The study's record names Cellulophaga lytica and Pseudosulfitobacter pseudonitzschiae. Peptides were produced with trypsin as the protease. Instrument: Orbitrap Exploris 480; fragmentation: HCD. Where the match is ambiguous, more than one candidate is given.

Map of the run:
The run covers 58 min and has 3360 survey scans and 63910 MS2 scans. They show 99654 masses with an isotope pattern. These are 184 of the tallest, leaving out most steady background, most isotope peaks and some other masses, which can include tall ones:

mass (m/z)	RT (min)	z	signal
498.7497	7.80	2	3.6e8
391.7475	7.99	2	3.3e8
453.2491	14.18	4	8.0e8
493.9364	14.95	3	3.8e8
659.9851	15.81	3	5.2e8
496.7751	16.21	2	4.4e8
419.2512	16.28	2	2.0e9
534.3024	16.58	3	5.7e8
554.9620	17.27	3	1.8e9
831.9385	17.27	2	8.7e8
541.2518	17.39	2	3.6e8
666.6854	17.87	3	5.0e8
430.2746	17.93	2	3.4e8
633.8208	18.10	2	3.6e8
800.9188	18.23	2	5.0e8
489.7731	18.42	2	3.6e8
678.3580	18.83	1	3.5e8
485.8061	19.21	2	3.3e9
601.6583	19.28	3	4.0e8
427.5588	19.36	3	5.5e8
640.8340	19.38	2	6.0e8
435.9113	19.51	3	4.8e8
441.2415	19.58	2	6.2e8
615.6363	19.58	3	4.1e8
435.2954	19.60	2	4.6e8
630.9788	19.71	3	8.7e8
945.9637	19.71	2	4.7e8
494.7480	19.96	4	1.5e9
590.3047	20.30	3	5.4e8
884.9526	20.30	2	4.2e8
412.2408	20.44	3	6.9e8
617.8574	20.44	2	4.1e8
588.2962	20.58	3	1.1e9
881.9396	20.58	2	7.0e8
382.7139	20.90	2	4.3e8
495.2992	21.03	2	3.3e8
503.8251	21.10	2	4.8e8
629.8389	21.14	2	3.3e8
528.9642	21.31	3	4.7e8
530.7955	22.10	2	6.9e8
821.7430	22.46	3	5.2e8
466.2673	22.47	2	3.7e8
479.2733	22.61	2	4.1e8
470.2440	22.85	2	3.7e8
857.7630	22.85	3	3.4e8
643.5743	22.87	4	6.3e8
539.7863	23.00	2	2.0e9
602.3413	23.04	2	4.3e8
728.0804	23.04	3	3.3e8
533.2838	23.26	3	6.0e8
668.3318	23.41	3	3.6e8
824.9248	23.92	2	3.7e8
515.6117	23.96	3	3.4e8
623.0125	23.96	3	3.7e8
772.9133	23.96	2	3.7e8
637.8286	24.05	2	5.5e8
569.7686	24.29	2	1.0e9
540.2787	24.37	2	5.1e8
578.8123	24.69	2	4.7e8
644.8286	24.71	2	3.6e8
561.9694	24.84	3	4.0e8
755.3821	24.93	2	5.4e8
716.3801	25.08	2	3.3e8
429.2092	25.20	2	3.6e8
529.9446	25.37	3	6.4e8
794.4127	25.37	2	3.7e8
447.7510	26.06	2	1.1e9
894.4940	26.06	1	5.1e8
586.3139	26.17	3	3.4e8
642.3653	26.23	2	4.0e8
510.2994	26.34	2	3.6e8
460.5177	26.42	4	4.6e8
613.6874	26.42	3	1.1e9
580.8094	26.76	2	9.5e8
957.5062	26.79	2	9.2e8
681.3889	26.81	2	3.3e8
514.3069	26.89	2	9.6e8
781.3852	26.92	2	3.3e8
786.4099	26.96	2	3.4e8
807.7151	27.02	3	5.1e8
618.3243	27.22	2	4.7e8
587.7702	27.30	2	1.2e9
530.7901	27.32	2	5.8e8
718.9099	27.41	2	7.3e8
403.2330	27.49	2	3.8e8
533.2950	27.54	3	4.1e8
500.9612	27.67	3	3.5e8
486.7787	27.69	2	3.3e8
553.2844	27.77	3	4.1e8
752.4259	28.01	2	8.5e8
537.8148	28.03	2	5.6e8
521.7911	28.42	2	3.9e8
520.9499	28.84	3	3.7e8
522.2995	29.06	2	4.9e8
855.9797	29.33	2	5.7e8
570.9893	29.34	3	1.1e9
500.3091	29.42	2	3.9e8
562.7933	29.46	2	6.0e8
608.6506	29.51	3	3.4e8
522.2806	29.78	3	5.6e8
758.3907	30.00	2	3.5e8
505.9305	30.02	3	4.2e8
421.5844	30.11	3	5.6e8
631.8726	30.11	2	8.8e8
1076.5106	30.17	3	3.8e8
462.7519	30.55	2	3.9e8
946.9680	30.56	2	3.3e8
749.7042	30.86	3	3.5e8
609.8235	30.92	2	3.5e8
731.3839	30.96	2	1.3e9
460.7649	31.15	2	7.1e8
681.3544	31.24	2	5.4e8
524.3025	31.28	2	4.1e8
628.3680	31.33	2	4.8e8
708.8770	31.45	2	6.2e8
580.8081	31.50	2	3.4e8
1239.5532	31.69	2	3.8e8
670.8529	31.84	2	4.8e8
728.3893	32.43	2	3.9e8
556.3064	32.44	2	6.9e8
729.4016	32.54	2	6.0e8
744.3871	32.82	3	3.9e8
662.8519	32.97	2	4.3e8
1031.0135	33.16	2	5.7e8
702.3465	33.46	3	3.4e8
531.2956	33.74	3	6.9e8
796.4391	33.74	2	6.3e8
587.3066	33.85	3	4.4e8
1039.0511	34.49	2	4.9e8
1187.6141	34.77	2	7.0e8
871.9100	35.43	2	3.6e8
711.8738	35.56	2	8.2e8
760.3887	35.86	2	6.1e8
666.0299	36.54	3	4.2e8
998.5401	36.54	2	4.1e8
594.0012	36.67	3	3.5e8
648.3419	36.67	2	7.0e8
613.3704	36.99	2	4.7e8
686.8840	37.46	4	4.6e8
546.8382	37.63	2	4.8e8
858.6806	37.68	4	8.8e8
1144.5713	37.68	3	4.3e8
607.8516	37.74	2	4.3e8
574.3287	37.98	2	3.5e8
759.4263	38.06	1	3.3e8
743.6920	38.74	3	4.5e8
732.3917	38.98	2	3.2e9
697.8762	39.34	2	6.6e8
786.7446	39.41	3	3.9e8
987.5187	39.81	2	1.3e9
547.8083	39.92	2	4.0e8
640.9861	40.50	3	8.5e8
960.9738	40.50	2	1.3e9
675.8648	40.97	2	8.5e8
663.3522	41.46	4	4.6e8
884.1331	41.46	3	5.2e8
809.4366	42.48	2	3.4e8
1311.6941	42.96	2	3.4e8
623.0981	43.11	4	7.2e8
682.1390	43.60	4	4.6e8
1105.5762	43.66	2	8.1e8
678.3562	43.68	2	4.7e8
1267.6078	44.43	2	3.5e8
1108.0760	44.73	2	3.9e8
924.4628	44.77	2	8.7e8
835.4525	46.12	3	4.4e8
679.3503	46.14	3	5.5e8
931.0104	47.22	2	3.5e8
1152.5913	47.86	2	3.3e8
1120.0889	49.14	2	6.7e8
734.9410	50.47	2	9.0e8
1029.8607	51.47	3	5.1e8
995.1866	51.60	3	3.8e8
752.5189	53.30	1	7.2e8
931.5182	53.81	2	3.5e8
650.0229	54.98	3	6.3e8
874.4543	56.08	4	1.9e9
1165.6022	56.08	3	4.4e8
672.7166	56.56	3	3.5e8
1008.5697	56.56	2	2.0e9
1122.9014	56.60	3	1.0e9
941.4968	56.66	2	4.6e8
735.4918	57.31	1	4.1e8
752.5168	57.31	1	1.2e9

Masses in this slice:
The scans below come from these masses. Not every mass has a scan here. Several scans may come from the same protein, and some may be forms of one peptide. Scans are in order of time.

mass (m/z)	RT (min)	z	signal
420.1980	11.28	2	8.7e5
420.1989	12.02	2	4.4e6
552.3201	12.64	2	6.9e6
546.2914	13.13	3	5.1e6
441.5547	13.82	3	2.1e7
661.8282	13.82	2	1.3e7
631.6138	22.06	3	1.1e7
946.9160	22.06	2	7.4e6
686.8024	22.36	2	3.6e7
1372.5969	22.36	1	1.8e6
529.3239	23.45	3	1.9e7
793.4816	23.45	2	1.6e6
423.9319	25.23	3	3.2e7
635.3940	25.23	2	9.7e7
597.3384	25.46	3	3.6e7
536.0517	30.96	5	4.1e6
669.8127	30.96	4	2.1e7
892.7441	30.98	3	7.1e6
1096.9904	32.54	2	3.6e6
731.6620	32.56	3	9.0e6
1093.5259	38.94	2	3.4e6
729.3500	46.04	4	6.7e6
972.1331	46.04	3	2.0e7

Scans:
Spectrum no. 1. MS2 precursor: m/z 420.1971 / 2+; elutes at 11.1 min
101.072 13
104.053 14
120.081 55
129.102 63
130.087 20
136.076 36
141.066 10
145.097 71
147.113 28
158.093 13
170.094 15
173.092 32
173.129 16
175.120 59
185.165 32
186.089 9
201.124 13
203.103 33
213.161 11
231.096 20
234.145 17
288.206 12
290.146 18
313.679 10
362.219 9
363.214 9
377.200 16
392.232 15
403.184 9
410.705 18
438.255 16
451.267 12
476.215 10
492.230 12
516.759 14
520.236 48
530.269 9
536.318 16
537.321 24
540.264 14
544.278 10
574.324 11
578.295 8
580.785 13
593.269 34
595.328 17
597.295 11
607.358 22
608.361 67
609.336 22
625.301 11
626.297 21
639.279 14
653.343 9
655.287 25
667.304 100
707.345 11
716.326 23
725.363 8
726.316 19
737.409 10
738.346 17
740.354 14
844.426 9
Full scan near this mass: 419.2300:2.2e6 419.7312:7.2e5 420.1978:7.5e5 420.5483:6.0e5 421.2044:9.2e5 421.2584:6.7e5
Marked peaks: Imm-F 120.081 | a2 145.097 | y1-NH3 158.093 | b2 173.092 | y1 175.120 | y2 290.146 | y4 520.236 | y5 667.304 | y6 738.346
Shortlist:
* TAFTEDR: more likely than not
From: TPR domain protein (Celly_0800, F0RCF5), if the peptide is right

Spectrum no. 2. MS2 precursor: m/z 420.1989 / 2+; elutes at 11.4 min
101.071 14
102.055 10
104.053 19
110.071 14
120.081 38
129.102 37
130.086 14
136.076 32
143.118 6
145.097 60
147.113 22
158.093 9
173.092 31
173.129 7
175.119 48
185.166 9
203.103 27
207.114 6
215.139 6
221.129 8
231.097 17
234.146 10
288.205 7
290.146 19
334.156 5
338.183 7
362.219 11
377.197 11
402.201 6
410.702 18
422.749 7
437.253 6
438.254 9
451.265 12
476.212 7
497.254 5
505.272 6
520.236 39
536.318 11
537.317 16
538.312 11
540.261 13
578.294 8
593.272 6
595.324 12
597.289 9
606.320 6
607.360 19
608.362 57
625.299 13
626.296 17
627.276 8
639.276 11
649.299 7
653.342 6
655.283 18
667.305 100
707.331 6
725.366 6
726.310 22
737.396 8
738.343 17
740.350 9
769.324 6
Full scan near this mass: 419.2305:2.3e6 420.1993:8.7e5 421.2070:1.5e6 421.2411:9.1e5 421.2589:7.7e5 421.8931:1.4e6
Marked peaks: Imm-E 102.055 | Imm-F 120.081 | a2 145.097 | y1-NH3 158.093 | b2 173.092 | y1 175.119 | y2 290.146 | y5++ 334.156 | y4 520.236 | y5-H2O 649.299 | y5 667.305 | y6 738.343
Shortlist:
* TAFTEDR: highly likely
From: TPR domain protein (Celly_0800, F0RCF5)

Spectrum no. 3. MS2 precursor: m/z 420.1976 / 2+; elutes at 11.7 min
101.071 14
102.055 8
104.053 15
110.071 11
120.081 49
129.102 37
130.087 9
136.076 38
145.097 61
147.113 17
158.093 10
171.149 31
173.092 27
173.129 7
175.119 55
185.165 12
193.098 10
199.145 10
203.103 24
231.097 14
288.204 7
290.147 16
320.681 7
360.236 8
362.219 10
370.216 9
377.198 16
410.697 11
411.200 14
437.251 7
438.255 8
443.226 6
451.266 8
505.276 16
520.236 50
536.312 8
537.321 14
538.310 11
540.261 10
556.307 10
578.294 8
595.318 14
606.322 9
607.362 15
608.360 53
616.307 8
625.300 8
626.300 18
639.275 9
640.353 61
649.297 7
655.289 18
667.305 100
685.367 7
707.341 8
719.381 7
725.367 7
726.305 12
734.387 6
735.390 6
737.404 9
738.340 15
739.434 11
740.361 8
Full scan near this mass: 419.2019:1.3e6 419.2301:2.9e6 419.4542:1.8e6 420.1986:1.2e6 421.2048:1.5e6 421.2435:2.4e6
Same precursor as scan 2 and at about the same time. The peaks in common include that scan's b2, y1, y2, y4, y5 and y6.
Marked peaks: Imm-E 102.055 | Imm-F 120.081 | a2 145.097 | y1-NH3 158.093 | b2 173.092 | y1 175.119 | y2 290.147 | y4 520.236 | y5-H2O 649.297 | y5 667.305 | y6 738.340
Shortlist:
* TAFTEDR: highly likely
From: TPR domain protein (Celly_0800, F0RCF5)

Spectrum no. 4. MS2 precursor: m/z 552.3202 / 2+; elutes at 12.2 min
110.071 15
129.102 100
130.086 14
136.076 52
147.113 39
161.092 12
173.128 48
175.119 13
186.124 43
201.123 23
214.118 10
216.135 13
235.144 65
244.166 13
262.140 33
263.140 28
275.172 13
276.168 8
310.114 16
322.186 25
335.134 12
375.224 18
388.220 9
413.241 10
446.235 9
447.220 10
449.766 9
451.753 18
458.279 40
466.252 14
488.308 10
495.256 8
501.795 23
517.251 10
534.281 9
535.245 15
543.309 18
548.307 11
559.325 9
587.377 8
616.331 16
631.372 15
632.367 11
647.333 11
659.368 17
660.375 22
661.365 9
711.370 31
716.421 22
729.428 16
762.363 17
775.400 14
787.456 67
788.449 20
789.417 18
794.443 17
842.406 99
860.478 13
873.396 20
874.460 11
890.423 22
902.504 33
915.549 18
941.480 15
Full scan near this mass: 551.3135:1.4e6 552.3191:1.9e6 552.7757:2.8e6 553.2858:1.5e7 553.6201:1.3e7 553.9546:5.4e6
Marked peaks: y1-H2O 129.102 | y1-NH3 130.086 | y1 147.113 | a2 161.092 | y2 262.140 | y3 375.224 | b4 388.220 | b8-NH3++ 413.241 | y8-NH3++ 449.766 | y8++ 458.279 | y4 488.308 | y9++ 501.795 | precursor-H2O++ 543.309 | y5 587.377 | b6 616.331 | y6 716.421 | y7 787.456 | y8 915.549
Shortlist:
* TSKAEVIIDK: almost certain
From: TPR domain protein (Celly_0800, F0RCF5)
Probably mixed in: YVMYEGSKK (2+, m/z 552.77): b2 263.140 | y5 548.307 | y6 711.370 | y7 842.406 | y8 941.480

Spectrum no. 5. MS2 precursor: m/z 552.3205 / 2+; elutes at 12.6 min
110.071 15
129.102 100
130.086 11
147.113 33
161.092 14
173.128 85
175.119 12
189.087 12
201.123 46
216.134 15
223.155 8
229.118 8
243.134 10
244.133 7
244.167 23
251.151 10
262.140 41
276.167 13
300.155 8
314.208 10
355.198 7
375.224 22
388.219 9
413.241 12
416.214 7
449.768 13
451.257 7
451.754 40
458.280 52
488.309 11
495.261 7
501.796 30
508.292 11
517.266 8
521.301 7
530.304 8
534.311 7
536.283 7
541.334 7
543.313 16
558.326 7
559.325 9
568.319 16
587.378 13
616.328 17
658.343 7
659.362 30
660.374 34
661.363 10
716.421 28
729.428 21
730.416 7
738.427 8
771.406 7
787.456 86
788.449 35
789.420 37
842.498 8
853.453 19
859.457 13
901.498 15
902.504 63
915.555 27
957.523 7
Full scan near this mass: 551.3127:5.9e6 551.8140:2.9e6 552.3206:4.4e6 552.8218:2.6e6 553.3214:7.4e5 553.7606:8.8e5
Same precursor as scan 4 and at about the same time. The peaks in common include scan 4's y3, y4, y5, y6, y7, y8, y8++ and y9++.
Marked peaks: y1-H2O 129.102 | y1-NH3 130.086 | y1 147.113 | a2 161.092 | b2 189.087 | y2 262.140 | b3-NH3 300.155 | y3 375.224 | b4 388.219 | b8-NH3++ 413.241 | int SKAE 416.214 | y8-NH3++ 449.768 | y8++ 458.280 | y4 488.309 | y9++ 501.796 | b5 517.266 | precursor-H2O++ 543.313 | y5 587.378 | b6 616.328 | y6 716.421 | y7 787.456 | b8 842.498 | y8 915.555 | b9 957.523
Shortlist:
* TSKAEVIIDK: almost certain
From: TPR domain protein (Celly_0800, F0RCF5)

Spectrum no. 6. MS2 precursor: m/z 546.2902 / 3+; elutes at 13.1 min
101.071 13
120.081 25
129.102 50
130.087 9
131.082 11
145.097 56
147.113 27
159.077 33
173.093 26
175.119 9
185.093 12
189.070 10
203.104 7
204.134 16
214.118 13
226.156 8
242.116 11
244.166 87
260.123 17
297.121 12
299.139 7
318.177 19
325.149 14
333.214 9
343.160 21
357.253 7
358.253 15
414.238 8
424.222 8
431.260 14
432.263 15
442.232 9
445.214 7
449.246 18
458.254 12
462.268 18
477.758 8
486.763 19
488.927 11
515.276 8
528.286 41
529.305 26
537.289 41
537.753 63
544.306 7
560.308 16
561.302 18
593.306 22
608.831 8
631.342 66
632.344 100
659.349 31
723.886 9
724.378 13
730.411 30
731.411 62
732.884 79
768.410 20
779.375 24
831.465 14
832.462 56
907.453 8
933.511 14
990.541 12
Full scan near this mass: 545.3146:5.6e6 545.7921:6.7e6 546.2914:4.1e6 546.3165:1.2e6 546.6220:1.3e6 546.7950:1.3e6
Marked peaks: Imm-F 120.081 | y1-H2O 129.102 | y1-NH3 130.087 | a2 145.097 | y1 147.113 | b2 173.093 | y3 333.214 | y12+++ 488.927 | y9++ 544.306 | y10++ 608.831 | y11++ 659.349 | y12-H2O++ 723.886 | y12-NH3++ 724.378 | y12++ 732.884 | y13++ 768.410
Shortlist:
* TAFTEDRAHFKSVK: almost certain
From: TPR domain protein (Celly_0800, F0RCF5)
Probably mixed in: TGTTVAEINGK (2+, m/z 545.79): b2 159.077 | y2 204.134 | b3 260.123 | y3 318.177 | y4 431.260 | y5 560.308 | y6 631.342 | y7 730.411 | y8 831.465

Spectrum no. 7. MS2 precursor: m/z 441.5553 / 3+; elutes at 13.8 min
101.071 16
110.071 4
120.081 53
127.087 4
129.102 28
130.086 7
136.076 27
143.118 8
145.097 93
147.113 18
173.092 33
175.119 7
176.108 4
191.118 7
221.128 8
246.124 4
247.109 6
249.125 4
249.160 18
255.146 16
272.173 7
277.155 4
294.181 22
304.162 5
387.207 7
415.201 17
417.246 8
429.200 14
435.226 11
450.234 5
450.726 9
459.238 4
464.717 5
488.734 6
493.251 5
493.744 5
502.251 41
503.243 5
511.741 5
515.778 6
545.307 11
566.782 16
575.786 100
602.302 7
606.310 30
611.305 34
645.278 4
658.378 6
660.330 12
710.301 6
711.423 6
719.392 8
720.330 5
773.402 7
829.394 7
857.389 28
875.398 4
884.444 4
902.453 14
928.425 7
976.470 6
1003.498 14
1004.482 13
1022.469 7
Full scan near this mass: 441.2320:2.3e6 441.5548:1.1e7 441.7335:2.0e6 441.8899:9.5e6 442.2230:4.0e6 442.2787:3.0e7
Relative to scan 6, the neutral mass is about 314.20 Da lighter. Recurring here: that scan's b2 and y1. Moved by the same mass, divided by the ion's charge: that scan's y9++ to 387.207 (y6++ here), y11++ to 502.251 (y8++ here), y12++ to 575.786 (y9++ here), y13++ to 611.305 (y10++ here).
Marked peaks: Imm-H 110.071 | Imm-F 120.081 | y1-H2O 129.102 | y1-NH3 130.086 | a2 145.097 | y1 147.113 | b2 173.092 | int FT-CO 221.128 | int FT 249.125 | y2-NH3 277.155 | y2 294.181 | y6++ 387.207 | y8-H2O++ 493.251 | y8++ 502.251 | y9-H2O++ 566.782 | y9++ 575.786 | y10-H2O++ 602.302 | y10++ 611.305 | y5 658.378 | y6 773.402 | b8-NH3 875.398 | y7-H2O 884.444 | y7 902.453 | y8 1003.498
Shortlist:
* TAFTEDRAHFK: almost certain
From: TPR domain protein (Celly_0800, F0RCF5)

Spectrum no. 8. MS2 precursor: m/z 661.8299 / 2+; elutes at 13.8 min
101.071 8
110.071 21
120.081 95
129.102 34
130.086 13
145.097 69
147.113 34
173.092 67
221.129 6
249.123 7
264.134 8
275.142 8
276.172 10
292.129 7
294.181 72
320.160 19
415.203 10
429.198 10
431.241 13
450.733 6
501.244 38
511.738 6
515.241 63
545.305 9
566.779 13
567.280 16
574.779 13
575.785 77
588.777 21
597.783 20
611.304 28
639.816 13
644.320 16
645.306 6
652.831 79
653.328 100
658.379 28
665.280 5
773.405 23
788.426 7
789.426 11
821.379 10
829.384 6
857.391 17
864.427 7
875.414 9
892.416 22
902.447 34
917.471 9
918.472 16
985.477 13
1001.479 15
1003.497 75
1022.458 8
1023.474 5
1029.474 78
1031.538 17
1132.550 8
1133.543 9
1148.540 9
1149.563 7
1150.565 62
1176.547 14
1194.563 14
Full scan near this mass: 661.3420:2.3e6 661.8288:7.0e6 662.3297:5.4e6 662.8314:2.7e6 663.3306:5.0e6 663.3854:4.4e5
Same neutral mass as scan 7, in a different charge state and at about the same time. Shared peaks include that scan's y1, y2, y5, y6, y7, y8, y9++ and y10++.
Marked peaks: Imm-H 110.071 | Imm-F 120.081 | y1-H2O 129.102 | y1-NH3 130.086 | a2 145.097 | y1 147.113 | b2 173.092 | int FT-CO 221.129 | int FT 249.123 | y2-H2O 276.172 | y2 294.181 | b3 320.160 | y3 431.241 | b9++ 515.241 | y9-H2O++ 566.779 | y9-H2O++ iso1 567.280 | y9++ 575.785 | b10++ 588.777 | y10++ 611.304 | y5 658.379 | b6 665.280 | y6 773.405 | b7 821.379 | a8 864.427 | b8 892.416 | y7 902.447 | y8-H2O 985.477 | a9 1001.479 | y8 1003.497 | b9 1029.474 | y9-H2O 1132.550 | y9-NH3 1133.543 | y9 1150.565 | b10 1176.547
Shortlist:
* TAFTEDRAHFK: almost certain
From: TPR domain protein (Celly_0800, F0RCF5)

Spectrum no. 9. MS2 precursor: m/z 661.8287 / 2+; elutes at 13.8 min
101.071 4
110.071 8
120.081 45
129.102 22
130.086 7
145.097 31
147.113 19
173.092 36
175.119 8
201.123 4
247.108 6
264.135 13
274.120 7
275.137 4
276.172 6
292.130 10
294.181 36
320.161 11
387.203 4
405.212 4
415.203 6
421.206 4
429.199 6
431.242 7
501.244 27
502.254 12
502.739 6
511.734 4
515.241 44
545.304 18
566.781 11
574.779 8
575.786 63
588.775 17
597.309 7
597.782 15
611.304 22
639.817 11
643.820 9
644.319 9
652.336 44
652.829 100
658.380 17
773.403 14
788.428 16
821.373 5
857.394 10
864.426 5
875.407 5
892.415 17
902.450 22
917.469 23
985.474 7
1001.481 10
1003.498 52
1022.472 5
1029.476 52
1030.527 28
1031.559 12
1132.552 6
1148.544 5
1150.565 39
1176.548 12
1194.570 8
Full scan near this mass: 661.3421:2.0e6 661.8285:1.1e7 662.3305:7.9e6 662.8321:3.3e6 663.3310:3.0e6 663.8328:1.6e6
The same neutral mass as scan 7, in a different charge state and at about the same time. Recurring here: scan 7's y5, y6, y6++, y7, y8, y8++, y9++ and y10++.
Marked peaks: Imm-H 110.071 | Imm-F 120.081 | y1-H2O 129.102 | y1-NH3 130.086 | a2 145.097 | y1 147.113 | b2 173.092 | y2-H2O 276.172 | y2 294.181 | b3 320.161 | y6++ 387.203 | b4 421.206 | y3 431.242 | y8++ 502.254 | b9++ 515.241 | y9-H2O++ 566.781 | y9++ 575.786 | b10++ 588.775 | y10++ 611.304 | precursor-H2O++ 652.829 | y5 658.380 | y6 773.403 | b7 821.373 | a8 864.426 | b8 892.415 | y7 902.450 | a9 1001.481 | y8 1003.498 | b9 1029.476 | y9-H2O 1132.552 | a10 1148.544 | y9 1150.565 | b10 1176.548
Shortlist:
* TAFTEDRAHFK: almost certain
From: TPR domain protein (Celly_0800, F0RCF5)
Probably mixed in: QYIEKDGALER (2+, m/z 661.34): y1 175.119 | b2 292.130 | b3 405.212 | y5 545.304 | y7 788.428 | y8 917.469

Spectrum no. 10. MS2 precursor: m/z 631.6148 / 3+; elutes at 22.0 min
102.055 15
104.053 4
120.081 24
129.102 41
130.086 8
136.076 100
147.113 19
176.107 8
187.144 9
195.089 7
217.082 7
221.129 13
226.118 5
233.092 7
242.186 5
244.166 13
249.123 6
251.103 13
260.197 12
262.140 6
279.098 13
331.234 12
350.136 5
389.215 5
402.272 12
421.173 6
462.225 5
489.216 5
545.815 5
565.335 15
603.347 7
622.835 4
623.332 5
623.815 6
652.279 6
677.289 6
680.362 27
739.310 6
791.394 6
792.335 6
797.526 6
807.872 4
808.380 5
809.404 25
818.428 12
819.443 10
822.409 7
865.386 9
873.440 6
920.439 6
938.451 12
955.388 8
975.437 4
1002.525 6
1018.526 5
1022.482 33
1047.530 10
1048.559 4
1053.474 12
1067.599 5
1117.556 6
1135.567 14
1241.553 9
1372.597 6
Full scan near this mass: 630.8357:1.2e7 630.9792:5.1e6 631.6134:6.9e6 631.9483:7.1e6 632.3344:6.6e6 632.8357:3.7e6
Marked peaks: Imm-E 102.055 | Imm-M 104.053 | y1-H2O 129.102 | y1-NH3 130.086 | Imm-Y 136.076 | y1 147.113 | int TD 217.082 | a2 251.103 | y2 260.197 | b2 279.098 | y3 331.234 | int DYA 350.136 | y4 402.272 | int DYAA 421.173 | int DNKM 489.216 | y5 565.335 | b5 652.279 | y6 680.362 | b6 739.310 | y7-H2O 791.394 | y14++ 807.872 | y14++ iso1 808.380 | y7 809.404 | y15++ 865.386 | y8-H2O 920.439 | y8 938.451 | b8 955.388 | y9 1053.474 | y11 1241.553 | y12 1372.597
Shortlist:
* YDNKMSTDEEDYAALK: almost certain
From: TPR domain protein (Celly_0800, F0RCF5)
Probably mixed in: KIGFDQIAEDK (2+, m/z 632.33): b2 242.186 | y2 262.140 | b9 1002.525 | y9 1022.482 | b10 1117.556 | y10 1135.567

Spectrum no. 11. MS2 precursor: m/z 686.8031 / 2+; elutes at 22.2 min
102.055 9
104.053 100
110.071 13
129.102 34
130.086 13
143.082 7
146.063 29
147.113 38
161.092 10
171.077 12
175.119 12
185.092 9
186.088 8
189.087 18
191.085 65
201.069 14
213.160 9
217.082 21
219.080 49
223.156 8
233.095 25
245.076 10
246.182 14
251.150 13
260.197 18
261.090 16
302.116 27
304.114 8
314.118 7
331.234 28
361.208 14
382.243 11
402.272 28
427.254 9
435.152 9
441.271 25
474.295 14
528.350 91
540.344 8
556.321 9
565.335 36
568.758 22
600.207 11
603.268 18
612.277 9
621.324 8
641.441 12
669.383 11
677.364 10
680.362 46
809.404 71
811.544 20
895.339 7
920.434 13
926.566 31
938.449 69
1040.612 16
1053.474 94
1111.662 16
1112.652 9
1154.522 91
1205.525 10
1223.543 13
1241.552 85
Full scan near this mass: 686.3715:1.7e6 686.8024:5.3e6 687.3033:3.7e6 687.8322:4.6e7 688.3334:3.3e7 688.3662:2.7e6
Relative to scan 10, this peptide measures about 520.23 Da lighter. The peaks in common include scan 10's y3, y4, y5, y6, y7, y8, y9 and y11. Shifted by that mass: that scan's b6 to 219.080 (b2 here), b8 to 435.152 (b4 here).
Marked peaks: Imm-E 102.055 | Imm-M 104.053 | y1-H2O 129.102 | y1-NH3 130.086 | int AA 143.082 | y1 147.113 | int ST-CO 161.092 | int ST-H2O 171.077 | int ST 189.087 | a2 191.085 | b2-H2O 201.069 | int TD 217.082 | b2 219.080 | int DE 245.076 | y2 260.197 | b3-H2O 302.116 | int STD 304.114 | y3 331.234 | y4 402.272 | b4 435.152 | y5 565.335 | y10-H2O++ 568.758 | y11-H2O++ 612.277 | y6 680.362 | y7 809.404 | y8-H2O 920.434 | y8 938.449 | y9 1053.474 | y10 1154.522 | y11-H2O 1223.543 | y11 1241.552
Shortlist:
* MSTDEEDYAALK: almost certain
From: TPR domain protein (Celly_0800, F0RCF5)

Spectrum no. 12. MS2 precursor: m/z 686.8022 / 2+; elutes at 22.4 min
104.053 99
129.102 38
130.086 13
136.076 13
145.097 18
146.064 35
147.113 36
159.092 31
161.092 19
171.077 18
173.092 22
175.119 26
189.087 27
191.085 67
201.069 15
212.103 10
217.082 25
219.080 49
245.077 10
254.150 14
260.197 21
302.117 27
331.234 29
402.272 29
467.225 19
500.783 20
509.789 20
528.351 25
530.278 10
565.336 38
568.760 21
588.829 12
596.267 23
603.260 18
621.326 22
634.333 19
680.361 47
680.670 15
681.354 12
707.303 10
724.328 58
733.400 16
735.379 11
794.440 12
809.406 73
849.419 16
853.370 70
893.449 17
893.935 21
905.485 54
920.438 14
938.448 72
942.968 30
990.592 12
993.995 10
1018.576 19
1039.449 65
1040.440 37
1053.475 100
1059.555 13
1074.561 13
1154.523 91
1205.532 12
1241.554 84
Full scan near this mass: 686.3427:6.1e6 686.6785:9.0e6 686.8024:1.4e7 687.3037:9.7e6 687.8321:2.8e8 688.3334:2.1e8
The same precursor as scan 11 and at about the same time. The peaks in common include scan 11's y4, y5, y6, y7, y8, y9, y10 and y11.
Marked peaks: Imm-M 104.053 | y1-H2O 129.102 | y1-NH3 130.086 | Imm-Y 136.076 | y1 147.113 | int ST-CO 161.092 | int ST-H2O 171.077 | int ST 189.087 | a2 191.085 | b2-H2O 201.069 | int TD 217.082 | b2 219.080 | int DE 245.077 | y2 260.197 | b3-H2O 302.117 | y3 331.234 | y4 402.272 | y5 565.336 | y10-H2O++ 568.760 | y6 680.361 | y7 809.406 | y8-H2O 920.438 | y8 938.448 | y9 1053.475 | y10 1154.523 | y11 1241.554
Shortlist:
* MSTDEEDYAALK: almost certain
From: TPR domain protein (Celly_0800, F0RCF5)

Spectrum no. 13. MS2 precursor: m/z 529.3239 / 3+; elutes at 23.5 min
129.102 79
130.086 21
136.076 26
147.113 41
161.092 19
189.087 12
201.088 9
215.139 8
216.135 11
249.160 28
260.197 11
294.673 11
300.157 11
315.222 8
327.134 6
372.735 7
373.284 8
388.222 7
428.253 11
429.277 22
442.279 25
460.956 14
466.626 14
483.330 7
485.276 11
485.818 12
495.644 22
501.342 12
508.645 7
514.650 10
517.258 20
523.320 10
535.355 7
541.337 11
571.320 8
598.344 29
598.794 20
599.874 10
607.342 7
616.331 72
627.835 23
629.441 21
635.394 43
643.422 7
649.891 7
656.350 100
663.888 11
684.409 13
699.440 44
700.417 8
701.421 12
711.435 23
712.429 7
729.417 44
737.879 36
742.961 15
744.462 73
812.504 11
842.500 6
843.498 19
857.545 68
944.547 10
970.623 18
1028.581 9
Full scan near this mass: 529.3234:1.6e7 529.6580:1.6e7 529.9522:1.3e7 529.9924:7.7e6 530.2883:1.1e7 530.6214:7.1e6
Compared with scan 5, this peptide measures about 482.32 Da heavier. Recurring here: scan 5's b2, b4, b5, b6, b8 and y1. Moved by the same mass, divided by the ion's charge: that scan's y2 to 744.462 (y6 here), y3 to 857.545 (y7 here), y4 to 970.623 (y8 here), y8++ to 699.440 (y12++ here), y9++ to 742.961 (y13++ here).
Marked peaks: y1-H2O 129.102 | y1-NH3 130.086 | y1 147.113 | a2 161.092 | b2 189.087 | int AE 201.088 | int SK 216.135 | y2 260.197 | b3-NH3 300.157 | y5++ 315.222 | y6++ 372.735 | y3 373.284 | b4 388.222 | int KAEV 428.253 | y7++ 429.277 | y12+++ 466.626 | y4-H2O 483.330 | int IDKQ 485.276 | y8++ 485.818 | y13+++ 495.644 | y4 501.342 | b5 517.258 | precursor-H2O+++ 523.320 | y9++ 535.355 | b11-H2O++ 598.344 | y10++ 599.874 | b11++ 607.342 | b6 616.331 | y5 629.441 | y11++ 635.394 | b12++ 663.888 | y12++ 699.440 | a7 701.421 | b7 729.417 | y13++ 742.961 | y6 744.462 | b8 842.500 | y7 857.545 | y8 970.623
Shortlist:
* TSKAEVIIDKQLLK: almost certain
From: TPR domain protein (Celly_0800, F0RCF5)
Probably mixed in: LYGPESEKLEPGLR (3+, m/z 529.95): y4 442.279 | y5 571.320 | y6 684.409 | y7 812.504 | y9 1028.581

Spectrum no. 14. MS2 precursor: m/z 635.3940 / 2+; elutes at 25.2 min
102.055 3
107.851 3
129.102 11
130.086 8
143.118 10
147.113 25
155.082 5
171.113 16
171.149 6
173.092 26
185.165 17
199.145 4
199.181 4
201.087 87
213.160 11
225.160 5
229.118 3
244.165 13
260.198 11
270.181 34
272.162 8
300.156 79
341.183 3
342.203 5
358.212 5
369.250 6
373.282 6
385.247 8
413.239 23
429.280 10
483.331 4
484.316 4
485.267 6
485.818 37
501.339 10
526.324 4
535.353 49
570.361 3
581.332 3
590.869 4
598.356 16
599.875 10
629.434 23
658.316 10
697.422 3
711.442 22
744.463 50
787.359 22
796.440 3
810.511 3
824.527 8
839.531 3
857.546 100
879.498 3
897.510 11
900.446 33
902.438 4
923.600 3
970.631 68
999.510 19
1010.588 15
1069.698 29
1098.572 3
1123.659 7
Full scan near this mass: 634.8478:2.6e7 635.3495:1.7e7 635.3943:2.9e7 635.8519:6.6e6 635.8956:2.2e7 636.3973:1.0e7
Against scan 13, this peptide measures about 316.18 Da lighter. The peaks in common include scan 13's y5, y6, y7, y7++, y8, y8++, y9++ and y10++. Shifted by that mass: scan 13's b5 to 201.087 (b2 here), b6 to 300.156 (b3 here), b7 to 413.239 (b4 here), b8 to 526.324 (b5 here).
Marked peaks: Imm-E 102.055 | y1-H2O 129.102 | y1-NH3 130.086 | y1 147.113 | a2 173.092 | int VI-CO 185.165 | b2 201.087 | int VI 213.160 | int EV 229.118 | y2 260.198 | a3 272.162 | b3 300.156 | int EVI 342.203 | y3 373.282 | a4 385.247 | b4 413.239 | y7++ 429.280 | y4-H2O 483.331 | y4-NH3 484.316 | y8++ 485.818 | y4 501.339 | b5 526.324 | y9++ 535.353 | y10-H2O++ 590.869 | y10++ 599.875 | y5 629.434 | y6 744.463 | y7-H2O 839.531 | y7 857.546 | b8-H2O 879.498 | b8 897.510 | y8 970.631 | b9 1010.588 | y9 1069.698
Shortlist:
* AEVIIDKQLLK: almost certain
From: TPR domain protein (Celly_0800, F0RCF5)
Probably mixed in: GLVVLENDANPK (2+, m/z 634.85): b2 171.113 | y2 244.165 | b3 270.181 | y3 358.212 | b4 369.250 | y6 658.316 | y7 787.359 | y8 900.446 | y9 999.510

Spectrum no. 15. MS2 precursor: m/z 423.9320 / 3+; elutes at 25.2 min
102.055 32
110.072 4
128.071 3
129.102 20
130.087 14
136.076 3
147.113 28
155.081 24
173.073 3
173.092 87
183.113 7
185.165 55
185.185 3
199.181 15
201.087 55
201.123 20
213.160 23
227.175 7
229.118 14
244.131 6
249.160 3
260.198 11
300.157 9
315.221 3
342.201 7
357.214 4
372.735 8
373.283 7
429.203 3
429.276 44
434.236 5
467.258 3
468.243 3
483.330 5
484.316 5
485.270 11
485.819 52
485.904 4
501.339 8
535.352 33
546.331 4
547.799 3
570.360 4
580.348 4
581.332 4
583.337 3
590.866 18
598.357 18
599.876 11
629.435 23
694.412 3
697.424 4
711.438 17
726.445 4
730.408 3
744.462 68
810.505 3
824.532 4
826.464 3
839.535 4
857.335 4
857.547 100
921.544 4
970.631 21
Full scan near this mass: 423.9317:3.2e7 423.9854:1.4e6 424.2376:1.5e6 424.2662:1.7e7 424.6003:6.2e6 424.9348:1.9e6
The same neutral mass as scan 14, at another charge and at about the same time. Shared peaks include scan 14's y5, y6, y7, y7++, y8, y8++, y9++ and y10++.
Marked peaks: Imm-E 102.055 | y1-H2O 129.102 | y1-NH3 130.087 | y1 147.113 | a2 173.092 | int VI-CO 185.165 | int II-CO 199.181 | b2 201.087 | int EV-CO 201.123 | int VI 213.160 | int II 227.175 | int EV 229.118 | int DK 244.131 | y2 260.198 | b3 300.157 | y5++ 315.221 | int EVI 342.201 | int IDK 357.214 | y6++ 372.735 | y3 373.283 | y7++ 429.276 | y4-H2O 483.330 | y4-NH3 484.316 | int IDKQ 485.270 | y8++ 485.819 | y4 501.339 | y9++ 535.352 | y10-H2O++ 590.866 | y10++ 599.876 | y5 629.435 | y6-H2O 726.445 | y6 744.462 | y7-H2O 839.535 | y7 857.547 | y8 970.631
Shortlist:
* AEVIIDKQLLK: almost certain
From: TPR domain protein (Celly_0800, F0RCF5)

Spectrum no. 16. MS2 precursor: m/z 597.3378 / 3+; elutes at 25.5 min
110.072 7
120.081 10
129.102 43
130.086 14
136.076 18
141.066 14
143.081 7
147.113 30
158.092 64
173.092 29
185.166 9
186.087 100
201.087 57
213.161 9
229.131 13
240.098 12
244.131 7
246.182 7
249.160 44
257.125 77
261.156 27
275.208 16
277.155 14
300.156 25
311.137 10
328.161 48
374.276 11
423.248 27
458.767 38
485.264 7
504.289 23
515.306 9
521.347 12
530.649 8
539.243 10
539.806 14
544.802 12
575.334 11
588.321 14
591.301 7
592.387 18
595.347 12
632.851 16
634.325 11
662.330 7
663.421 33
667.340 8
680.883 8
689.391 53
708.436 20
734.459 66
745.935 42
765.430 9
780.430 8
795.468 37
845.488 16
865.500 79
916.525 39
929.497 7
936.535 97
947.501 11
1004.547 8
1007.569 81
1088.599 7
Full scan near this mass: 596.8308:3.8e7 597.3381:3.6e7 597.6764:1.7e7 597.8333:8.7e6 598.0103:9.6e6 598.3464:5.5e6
Compared with scan 15, this peptide measures about 520.22 Da heavier. Recurring here: scan 15's b2, b3 and y1. Shifted by that mass, divided by the ion's charge: that scan's y2 to 780.430 (y6 here), y5++ to 575.334 (y9++ here), y6++ to 632.851 (y10++ here), y7++ to 689.391 (y11++ here), y8++ to 745.935 (y12++ here).
Marked peaks: y1-H2O 129.102 | y1-NH3 130.086 | Imm-Y 136.076 | y1 147.113 | a2 173.092 | b2 201.087 | y2-NH3 244.131 | y2 261.156 | b3 300.156 | y13+++ 530.649 | y4 539.243 | y9++ 575.334 | y10++ 632.851 | y5 667.340 | y11-NH3++ 680.883 | y11++ 689.391 | y12++ 745.935 | b13++ 765.430 | y6 780.430 | y13++ 795.468 | y8-NH3 1004.547
Shortlist:
* AEVIIDKQLLKYDNK: highly likely
From: TPR domain protein (Celly_0800, F0RCF5)
Probably mixed in: NAAAMAAAFVKK (2+, m/z 596.83): b2 186.087 | b3 257.125 | y2 275.208 | b4 328.161 | y3 374.276 | y4 521.347 | y6 663.421 | y7 734.459 | y8 865.500 | y9 936.535 | y10 1007.569

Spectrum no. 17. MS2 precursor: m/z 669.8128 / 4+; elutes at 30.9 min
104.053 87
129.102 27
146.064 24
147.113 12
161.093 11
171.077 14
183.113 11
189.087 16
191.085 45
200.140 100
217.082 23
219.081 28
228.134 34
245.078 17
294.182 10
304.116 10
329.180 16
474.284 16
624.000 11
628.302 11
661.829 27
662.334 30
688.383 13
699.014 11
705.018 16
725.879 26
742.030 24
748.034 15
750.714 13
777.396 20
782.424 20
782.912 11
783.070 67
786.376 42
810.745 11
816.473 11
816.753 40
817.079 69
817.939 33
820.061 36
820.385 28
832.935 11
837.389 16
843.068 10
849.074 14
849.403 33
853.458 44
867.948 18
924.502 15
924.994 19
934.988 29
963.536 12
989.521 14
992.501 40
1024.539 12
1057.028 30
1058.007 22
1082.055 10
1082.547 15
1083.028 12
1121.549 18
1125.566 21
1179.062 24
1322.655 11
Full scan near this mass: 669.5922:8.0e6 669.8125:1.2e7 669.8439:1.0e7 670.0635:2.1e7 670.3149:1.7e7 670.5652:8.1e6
Against scan 7, this peptide measures about 1353.58 Da heavier. The peaks in common include scan 7's y1 and y2. Shifted by that mass, divided by the ion's charge: scan 7's y8++ to 1179.062 (y20++ here).
Marked peaks: Imm-M 104.053 | y1-H2O 129.102 | y1 147.113 | a2 191.085 | b2 219.081 | y2 294.182 | int STD 304.116 | y11++ 661.829 | y11++ iso1 662.334 | y18+++ 705.018 | y12++ 725.879 | y19+++ 748.034 | y13++ 782.424 | y20+++ 786.376 | y14++ 817.939 | y21+++ 820.061 | y22+++ 849.074 | y22+++ iso1 849.403 | y15++ 853.458 | y16++ 934.988 | y17++ 992.501 | y18++ 1057.028 | y19++ 1121.549 | y20++ 1179.062 | y11 1322.655
Shortlist:
* MSTDEEDYAALKTAFTEDRAHFK: almost certain
From: TPR domain protein (Celly_0800, F0RCF5)

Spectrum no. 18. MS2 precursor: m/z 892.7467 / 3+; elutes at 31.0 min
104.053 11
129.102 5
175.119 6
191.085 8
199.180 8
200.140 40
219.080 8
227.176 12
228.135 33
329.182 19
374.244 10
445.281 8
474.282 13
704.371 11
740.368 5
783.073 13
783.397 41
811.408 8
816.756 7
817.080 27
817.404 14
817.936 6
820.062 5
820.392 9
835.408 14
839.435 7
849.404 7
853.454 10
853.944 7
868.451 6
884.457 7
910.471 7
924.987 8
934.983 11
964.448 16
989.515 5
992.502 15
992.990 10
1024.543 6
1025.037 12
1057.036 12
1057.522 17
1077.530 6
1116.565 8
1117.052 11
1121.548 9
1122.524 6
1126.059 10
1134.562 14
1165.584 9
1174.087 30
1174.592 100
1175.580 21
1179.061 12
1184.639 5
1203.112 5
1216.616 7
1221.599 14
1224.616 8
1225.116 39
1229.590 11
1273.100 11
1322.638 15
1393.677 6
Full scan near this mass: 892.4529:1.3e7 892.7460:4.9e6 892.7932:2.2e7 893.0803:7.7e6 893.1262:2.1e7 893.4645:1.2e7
Same neutral mass as scan 17, in a different charge state and at about the same time. The peaks in common include that scan's y14++, y15++, y16++, y17++, y18++, y19++, y20++ and y21+++.
Marked peaks: Imm-M 104.053 | y1-H2O 129.102 | a2 191.085 | b2 219.080 | y14++ 817.936 | y21+++ 820.062 | y21+++ iso1 820.392 | y15++ 853.454 | y16++ 934.983 | y17++ 992.502 | y18++ 1057.036 | y19++ 1121.548 | y20++ 1179.061 | y10 1221.599 | y21++ 1229.590 | y22++ 1273.100 | y11 1322.638
Shortlist:
* MSTDEEDYAALKTAFTEDRAHFK: almost certain
From: TPR domain protein (Celly_0800, F0RCF5)

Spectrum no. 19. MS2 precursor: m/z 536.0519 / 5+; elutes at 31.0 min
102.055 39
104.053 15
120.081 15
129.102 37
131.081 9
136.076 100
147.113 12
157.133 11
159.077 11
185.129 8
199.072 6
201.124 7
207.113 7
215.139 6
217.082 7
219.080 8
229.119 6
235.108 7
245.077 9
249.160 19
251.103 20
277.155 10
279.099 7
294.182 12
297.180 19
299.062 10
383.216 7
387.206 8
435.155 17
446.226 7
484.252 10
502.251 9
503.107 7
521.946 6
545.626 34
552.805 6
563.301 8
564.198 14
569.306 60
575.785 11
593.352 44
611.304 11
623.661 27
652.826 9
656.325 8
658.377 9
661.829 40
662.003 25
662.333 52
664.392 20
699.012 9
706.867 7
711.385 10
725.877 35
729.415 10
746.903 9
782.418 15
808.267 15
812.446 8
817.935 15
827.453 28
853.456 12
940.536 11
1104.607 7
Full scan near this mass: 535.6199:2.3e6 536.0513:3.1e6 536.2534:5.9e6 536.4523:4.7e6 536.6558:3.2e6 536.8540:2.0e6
The same neutral mass as scan 17, in a different charge state and at about the same time. Shared peaks include scan 17's b2, y1, y2, y11++, y12++, y13++, y14++ and y15++.
Marked peaks: Imm-E 102.055 | Imm-M 104.053 | Imm-F 120.081 | y1-H2O 129.102 | Imm-Y 136.076 | y1 147.113 | int AL-CO 157.133 | int AL 185.129 | int TD-H2O 199.072 | int YA-CO 207.113 | int TD 217.082 | b2 219.080 | int YA 235.108 | int DE 245.077 | int DY-CO 251.103 | y2-NH3 277.155 | int DY 279.099 | y2 294.182 | y6++ 387.206 | b4 435.155 | y12+++ 484.252 | y8++ 502.251 | y13+++ 521.946 | y14+++ 545.626 | b5 564.198 | y15+++ 569.306 | y9++ 575.785 | y10++ 611.304 | y16+++ 623.661 | y11-H2O++ 652.826 | y5 658.377 | y11++ 661.829 | y17+++ 662.003 | y17+++ iso1 662.333 | y12++ 725.877 | y13++ 782.418 | b7 808.267 | y14++ 817.935 | y15++ 853.456
Shortlist:
* MSTDEEDYAALKTAFTEDRAHFK: almost certain
From: TPR domain protein (Celly_0800, F0RCF5)

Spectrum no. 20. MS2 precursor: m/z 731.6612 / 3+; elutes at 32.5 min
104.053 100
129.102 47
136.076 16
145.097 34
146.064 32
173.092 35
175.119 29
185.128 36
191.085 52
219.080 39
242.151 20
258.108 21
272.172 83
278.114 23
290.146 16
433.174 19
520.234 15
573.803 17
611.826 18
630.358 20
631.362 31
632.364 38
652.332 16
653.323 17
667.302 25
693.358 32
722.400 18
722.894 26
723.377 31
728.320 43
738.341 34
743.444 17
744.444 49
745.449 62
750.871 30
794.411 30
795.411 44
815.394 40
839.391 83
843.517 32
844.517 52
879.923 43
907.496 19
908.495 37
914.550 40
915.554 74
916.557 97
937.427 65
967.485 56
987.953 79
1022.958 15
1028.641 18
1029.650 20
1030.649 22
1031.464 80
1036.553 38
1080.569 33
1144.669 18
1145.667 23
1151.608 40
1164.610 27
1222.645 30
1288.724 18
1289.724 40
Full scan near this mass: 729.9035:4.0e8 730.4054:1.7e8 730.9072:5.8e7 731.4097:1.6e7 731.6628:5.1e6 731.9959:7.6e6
Compared with scan 18, the neutral mass is about 483.26 Da lighter. Recurring here: scan 18's b2. Shifted by that mass, divided by the ion's charge: that scan's y10 to 738.341 (y6 here), y11 to 839.391 (y7 here), y15++ to 611.826 (y11++ here), y16++ to 693.358 (y12++ here), y17++ to 750.871 (y13++ here).
Marked peaks: Imm-M 104.053 | Imm-Y 136.076 | int TA-CO 145.097 | int TA 173.092 | y1 175.119 | int AL 185.128 | a2 191.085 | b2 219.080 | y2 290.146 | y4 520.234 | y11++ 611.826 | y5 667.302 | y12++ 693.358 | b13++ 728.320 | y6 738.341 | y13++ 750.871 | y14++ 815.394 | y7 839.391 | y16++ 937.427 | y8 967.485 | y17++ 987.953 | y18-NH3++ 1022.958 | y18++ 1031.464 | y9 1080.569 | y10 1151.608 | y11 1222.645
Shortlist:
* MSTDEEDYAALKTAFTEDR: almost certain
From: TPR domain protein (Celly_0800, F0RCF5)

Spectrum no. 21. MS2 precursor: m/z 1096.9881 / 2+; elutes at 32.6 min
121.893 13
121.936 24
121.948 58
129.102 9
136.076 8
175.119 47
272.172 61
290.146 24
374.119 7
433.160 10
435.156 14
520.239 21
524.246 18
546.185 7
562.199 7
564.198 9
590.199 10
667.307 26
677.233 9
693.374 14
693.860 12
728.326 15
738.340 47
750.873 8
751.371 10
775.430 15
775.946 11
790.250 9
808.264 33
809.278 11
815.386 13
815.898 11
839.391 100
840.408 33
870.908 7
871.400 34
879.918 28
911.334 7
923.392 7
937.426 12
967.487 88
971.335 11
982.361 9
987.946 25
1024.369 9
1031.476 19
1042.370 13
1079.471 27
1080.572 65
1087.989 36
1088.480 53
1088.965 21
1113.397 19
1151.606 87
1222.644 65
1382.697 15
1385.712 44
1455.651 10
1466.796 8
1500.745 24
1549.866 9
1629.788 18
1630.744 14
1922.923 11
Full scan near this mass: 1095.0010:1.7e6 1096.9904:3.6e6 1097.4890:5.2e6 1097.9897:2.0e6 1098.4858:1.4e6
The same neutral mass as scan 20, in a different charge state and at about the same time. Recurring here: scan 20's y9, y10, y11, y13++, y14++, y16++, y17++ and y18++.
Marked peaks: Imm-Y 136.076 | y1 175.119 | y2 290.146 | int DEE 374.119 | int STDE 433.160 | b4 435.156 | y4 520.239 | b5-H2O 546.185 | b5 564.198 | y5 667.307 | b13++ 728.326 | y6 738.340 | y13++ 750.873 | y13++ iso1 751.371 | b7-H2O 790.250 | b7 808.264 | y14++ 815.386 | y7 839.391 | y15-H2O++ 870.908 | y15-NH3++ 871.400 | y15++ 879.918 | y16++ 937.426 | y8 967.487 | b8 971.335 | y17++ 987.946 | b9-H2O 1024.369 | y18++ 1031.476 | b9 1042.370 | y9 1080.572 | precursor-H2O++ 1087.989 | precursor-NH3++ 1088.480 | b10 1113.397 | y10 1151.606 | y11 1222.644 | y12 1385.712 | b13 1455.651 | y13 1500.745 | y14 1629.788
Shortlist:
* MSTDEEDYAALKTAFTEDR: almost certain
From: TPR domain protein (Celly_0800, F0RCF5)

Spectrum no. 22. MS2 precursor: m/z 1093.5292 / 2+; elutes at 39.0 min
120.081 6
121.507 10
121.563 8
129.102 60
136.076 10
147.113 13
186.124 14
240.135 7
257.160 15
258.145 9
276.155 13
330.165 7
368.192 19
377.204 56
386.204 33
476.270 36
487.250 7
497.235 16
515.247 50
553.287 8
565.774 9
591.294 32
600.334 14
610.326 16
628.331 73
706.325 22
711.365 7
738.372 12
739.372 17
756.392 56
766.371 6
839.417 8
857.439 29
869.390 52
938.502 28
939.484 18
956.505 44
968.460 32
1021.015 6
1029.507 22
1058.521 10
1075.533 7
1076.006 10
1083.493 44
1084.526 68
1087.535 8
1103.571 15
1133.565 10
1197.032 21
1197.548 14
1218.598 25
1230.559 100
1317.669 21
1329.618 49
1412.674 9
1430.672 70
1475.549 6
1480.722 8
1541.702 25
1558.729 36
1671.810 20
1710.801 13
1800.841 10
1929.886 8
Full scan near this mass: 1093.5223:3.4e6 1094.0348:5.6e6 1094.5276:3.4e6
Marked peaks: Imm-F 120.081 | y1-H2O 129.102 | Imm-Y 136.076 | y1 147.113 | int GK 186.124 | b3-NH3 240.135 | b3 257.160 | y2-H2O 258.145 | y2 276.155 | int VTE 330.165 | b4-H2O 368.192 | y3 377.204 | b4 386.204 | y4 476.270 | a5 487.250 | b5-H2O 497.235 | b5 515.247 | y5 591.294 | a6 600.334 | b6-H2O 610.326 | b6 628.331 | y6 706.325 | b7-H2O 738.372 | b7-NH3 739.372 | b7 756.392 | b8-H2O 839.417 | b8 857.439 | y7 869.390 | b9-H2O 938.502 | b9-NH3 939.484 | b9 956.505 | y8 968.460 | y17++ 1029.507 | y9 1083.493 | precursor-H2O++ 1084.526 | b10 1103.571 | b11 1218.598 | y10 1230.559 | b12 1317.669 | y11 1329.618 | y12-H2O 1412.674 | y12 1430.672 | b13 1480.722 | y13-NH3 1541.702 | y13 1558.729 | y14 1671.810 | b15 1710.801 | y15 1800.841 | y16 1929.886
Shortlist:
* AGKEELQTVFDVYDDVTEK: almost certain
From: TPR domain protein (Celly_0800, F0RCF5)

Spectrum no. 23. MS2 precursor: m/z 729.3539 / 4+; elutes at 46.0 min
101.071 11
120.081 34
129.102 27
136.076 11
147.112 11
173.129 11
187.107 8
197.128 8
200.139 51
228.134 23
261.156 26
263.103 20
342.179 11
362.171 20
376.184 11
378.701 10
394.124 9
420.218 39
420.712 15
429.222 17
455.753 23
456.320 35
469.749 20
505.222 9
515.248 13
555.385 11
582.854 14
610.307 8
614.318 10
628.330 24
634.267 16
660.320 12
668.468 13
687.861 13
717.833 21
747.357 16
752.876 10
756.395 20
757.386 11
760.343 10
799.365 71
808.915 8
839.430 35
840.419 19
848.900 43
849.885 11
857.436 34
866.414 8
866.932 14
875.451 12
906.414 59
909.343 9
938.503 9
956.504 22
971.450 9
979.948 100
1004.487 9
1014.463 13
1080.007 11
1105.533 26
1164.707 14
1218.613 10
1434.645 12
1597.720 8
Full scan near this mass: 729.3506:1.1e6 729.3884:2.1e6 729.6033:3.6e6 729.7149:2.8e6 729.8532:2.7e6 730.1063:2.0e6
Compared with scan 22, the neutral mass is about 728.34 Da heavier. Recurring here: scan 22's b5, b6, b7, b8, b9, b11 and y1. Shifted by that mass: scan 22's y2 to 1004.487 (y8 here), y3 to 1105.533 (y9 here), y6 to 1434.645 (y12 here), y7 to 1597.720 (y13 here).
Marked peaks: a2 101.071 | b3-H2O++ 120.081 | y1-H2O 129.102 | Imm-Y 136.076 | y1 147.112 | y2 261.156 | int FD 263.103 | int VFD 362.171 | y3 376.184 | b7++ 378.701 | int YDD 394.124 | b8-H2O++ 420.218 | b8-NH3++ 420.712 | b8++ 429.222 | b9-H2O++ 469.749 | y4 505.222 | b5 515.248 | b6 628.330 | y5 634.267 | y11++ 660.320 | y12++ 717.833 | y6 747.357 | b7 756.395 | y13++ 799.365 | b8-H2O 839.430 | b8-NH3 840.419 | y14++ 848.900 | b8 857.436 | y7 875.451 | y15++ 906.414 | b9-H2O 938.503 | b9 956.504 | y16++ 979.948 | y8 1004.487 | y18++ 1080.007 | y9 1105.533 | b11 1218.613 | y12 1434.645 | y13 1597.720
Shortlist:
* AGKEELQTVFDVYDDVTEKIEEDNK: almost certain
From: TPR domain protein (Celly_0800, F0RCF5)

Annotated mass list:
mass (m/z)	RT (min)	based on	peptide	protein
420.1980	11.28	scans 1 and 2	TAFTEDR	TPR domain protein (F0RCF5)
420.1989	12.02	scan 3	TAFTEDR	TPR domain protein (F0RCF5)
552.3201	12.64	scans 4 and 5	TSKAEVIIDK	TPR domain protein (F0RCF5)
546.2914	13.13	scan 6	TAFTEDRAHFKSVK	TPR domain protein (F0RCF5)
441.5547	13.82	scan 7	TAFTEDRAHFK	TPR domain protein (F0RCF5)
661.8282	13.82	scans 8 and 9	TAFTEDRAHFK	TPR domain protein (F0RCF5)
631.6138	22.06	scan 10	YDNKMSTDEEDYAALK	TPR domain protein (F0RCF5)
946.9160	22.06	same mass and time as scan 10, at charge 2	YDNKMSTDEEDYAALK	TPR domain protein (F0RCF5)
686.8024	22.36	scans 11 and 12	MSTDEEDYAALK	TPR domain protein (F0RCF5)
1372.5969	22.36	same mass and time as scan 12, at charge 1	MSTDEEDYAALK	TPR domain protein (F0RCF5)
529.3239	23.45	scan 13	TSKAEVIIDKQLLK	TPR domain protein (F0RCF5)
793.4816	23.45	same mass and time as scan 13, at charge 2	TSKAEVIIDKQLLK	TPR domain protein (F0RCF5)
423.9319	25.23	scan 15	AEVIIDKQLLK	TPR domain protein (F0RCF5)
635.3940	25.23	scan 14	AEVIIDKQLLK	TPR domain protein (F0RCF5)
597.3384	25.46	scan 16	AEVIIDKQLLKYDNK	TPR domain protein (F0RCF5)
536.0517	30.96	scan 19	MSTDEEDYAALKTAFTEDRAHFK	TPR domain protein (F0RCF5)
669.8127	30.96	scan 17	MSTDEEDYAALKTAFTEDRAHFK	TPR domain protein (F0RCF5)
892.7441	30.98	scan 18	MSTDEEDYAALKTAFTEDRAHFK	TPR domain protein (F0RCF5)
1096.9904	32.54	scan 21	MSTDEEDYAALKTAFTEDR	TPR domain protein (F0RCF5)
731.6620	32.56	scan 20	MSTDEEDYAALKTAFTEDR	TPR domain protein (F0RCF5)
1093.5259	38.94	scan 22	AGKEELQTVFDVYDDVTEK	TPR domain protein (F0RCF5)
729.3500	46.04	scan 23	AGKEELQTVFDVYDDVTEKIEEDNK	TPR domain protein (F0RCF5)
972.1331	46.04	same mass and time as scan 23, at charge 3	AGKEELQTVFDVYDDVTEKIEEDNK	TPR domain protein (F0RCF5)

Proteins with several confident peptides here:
- Scans 2, 3, 4, 5, 6, 7, 8, 9, 10, 11, 12, 13, 14, 15, 16, 17, 18, 19, 20, 21, 22 and 23: 13 peptides of TPR domain protein (Celly_0800, F0RCF5). These scans cover residues 113-156 and 171-195 of its 462 residues. Scan 1 may belong here too.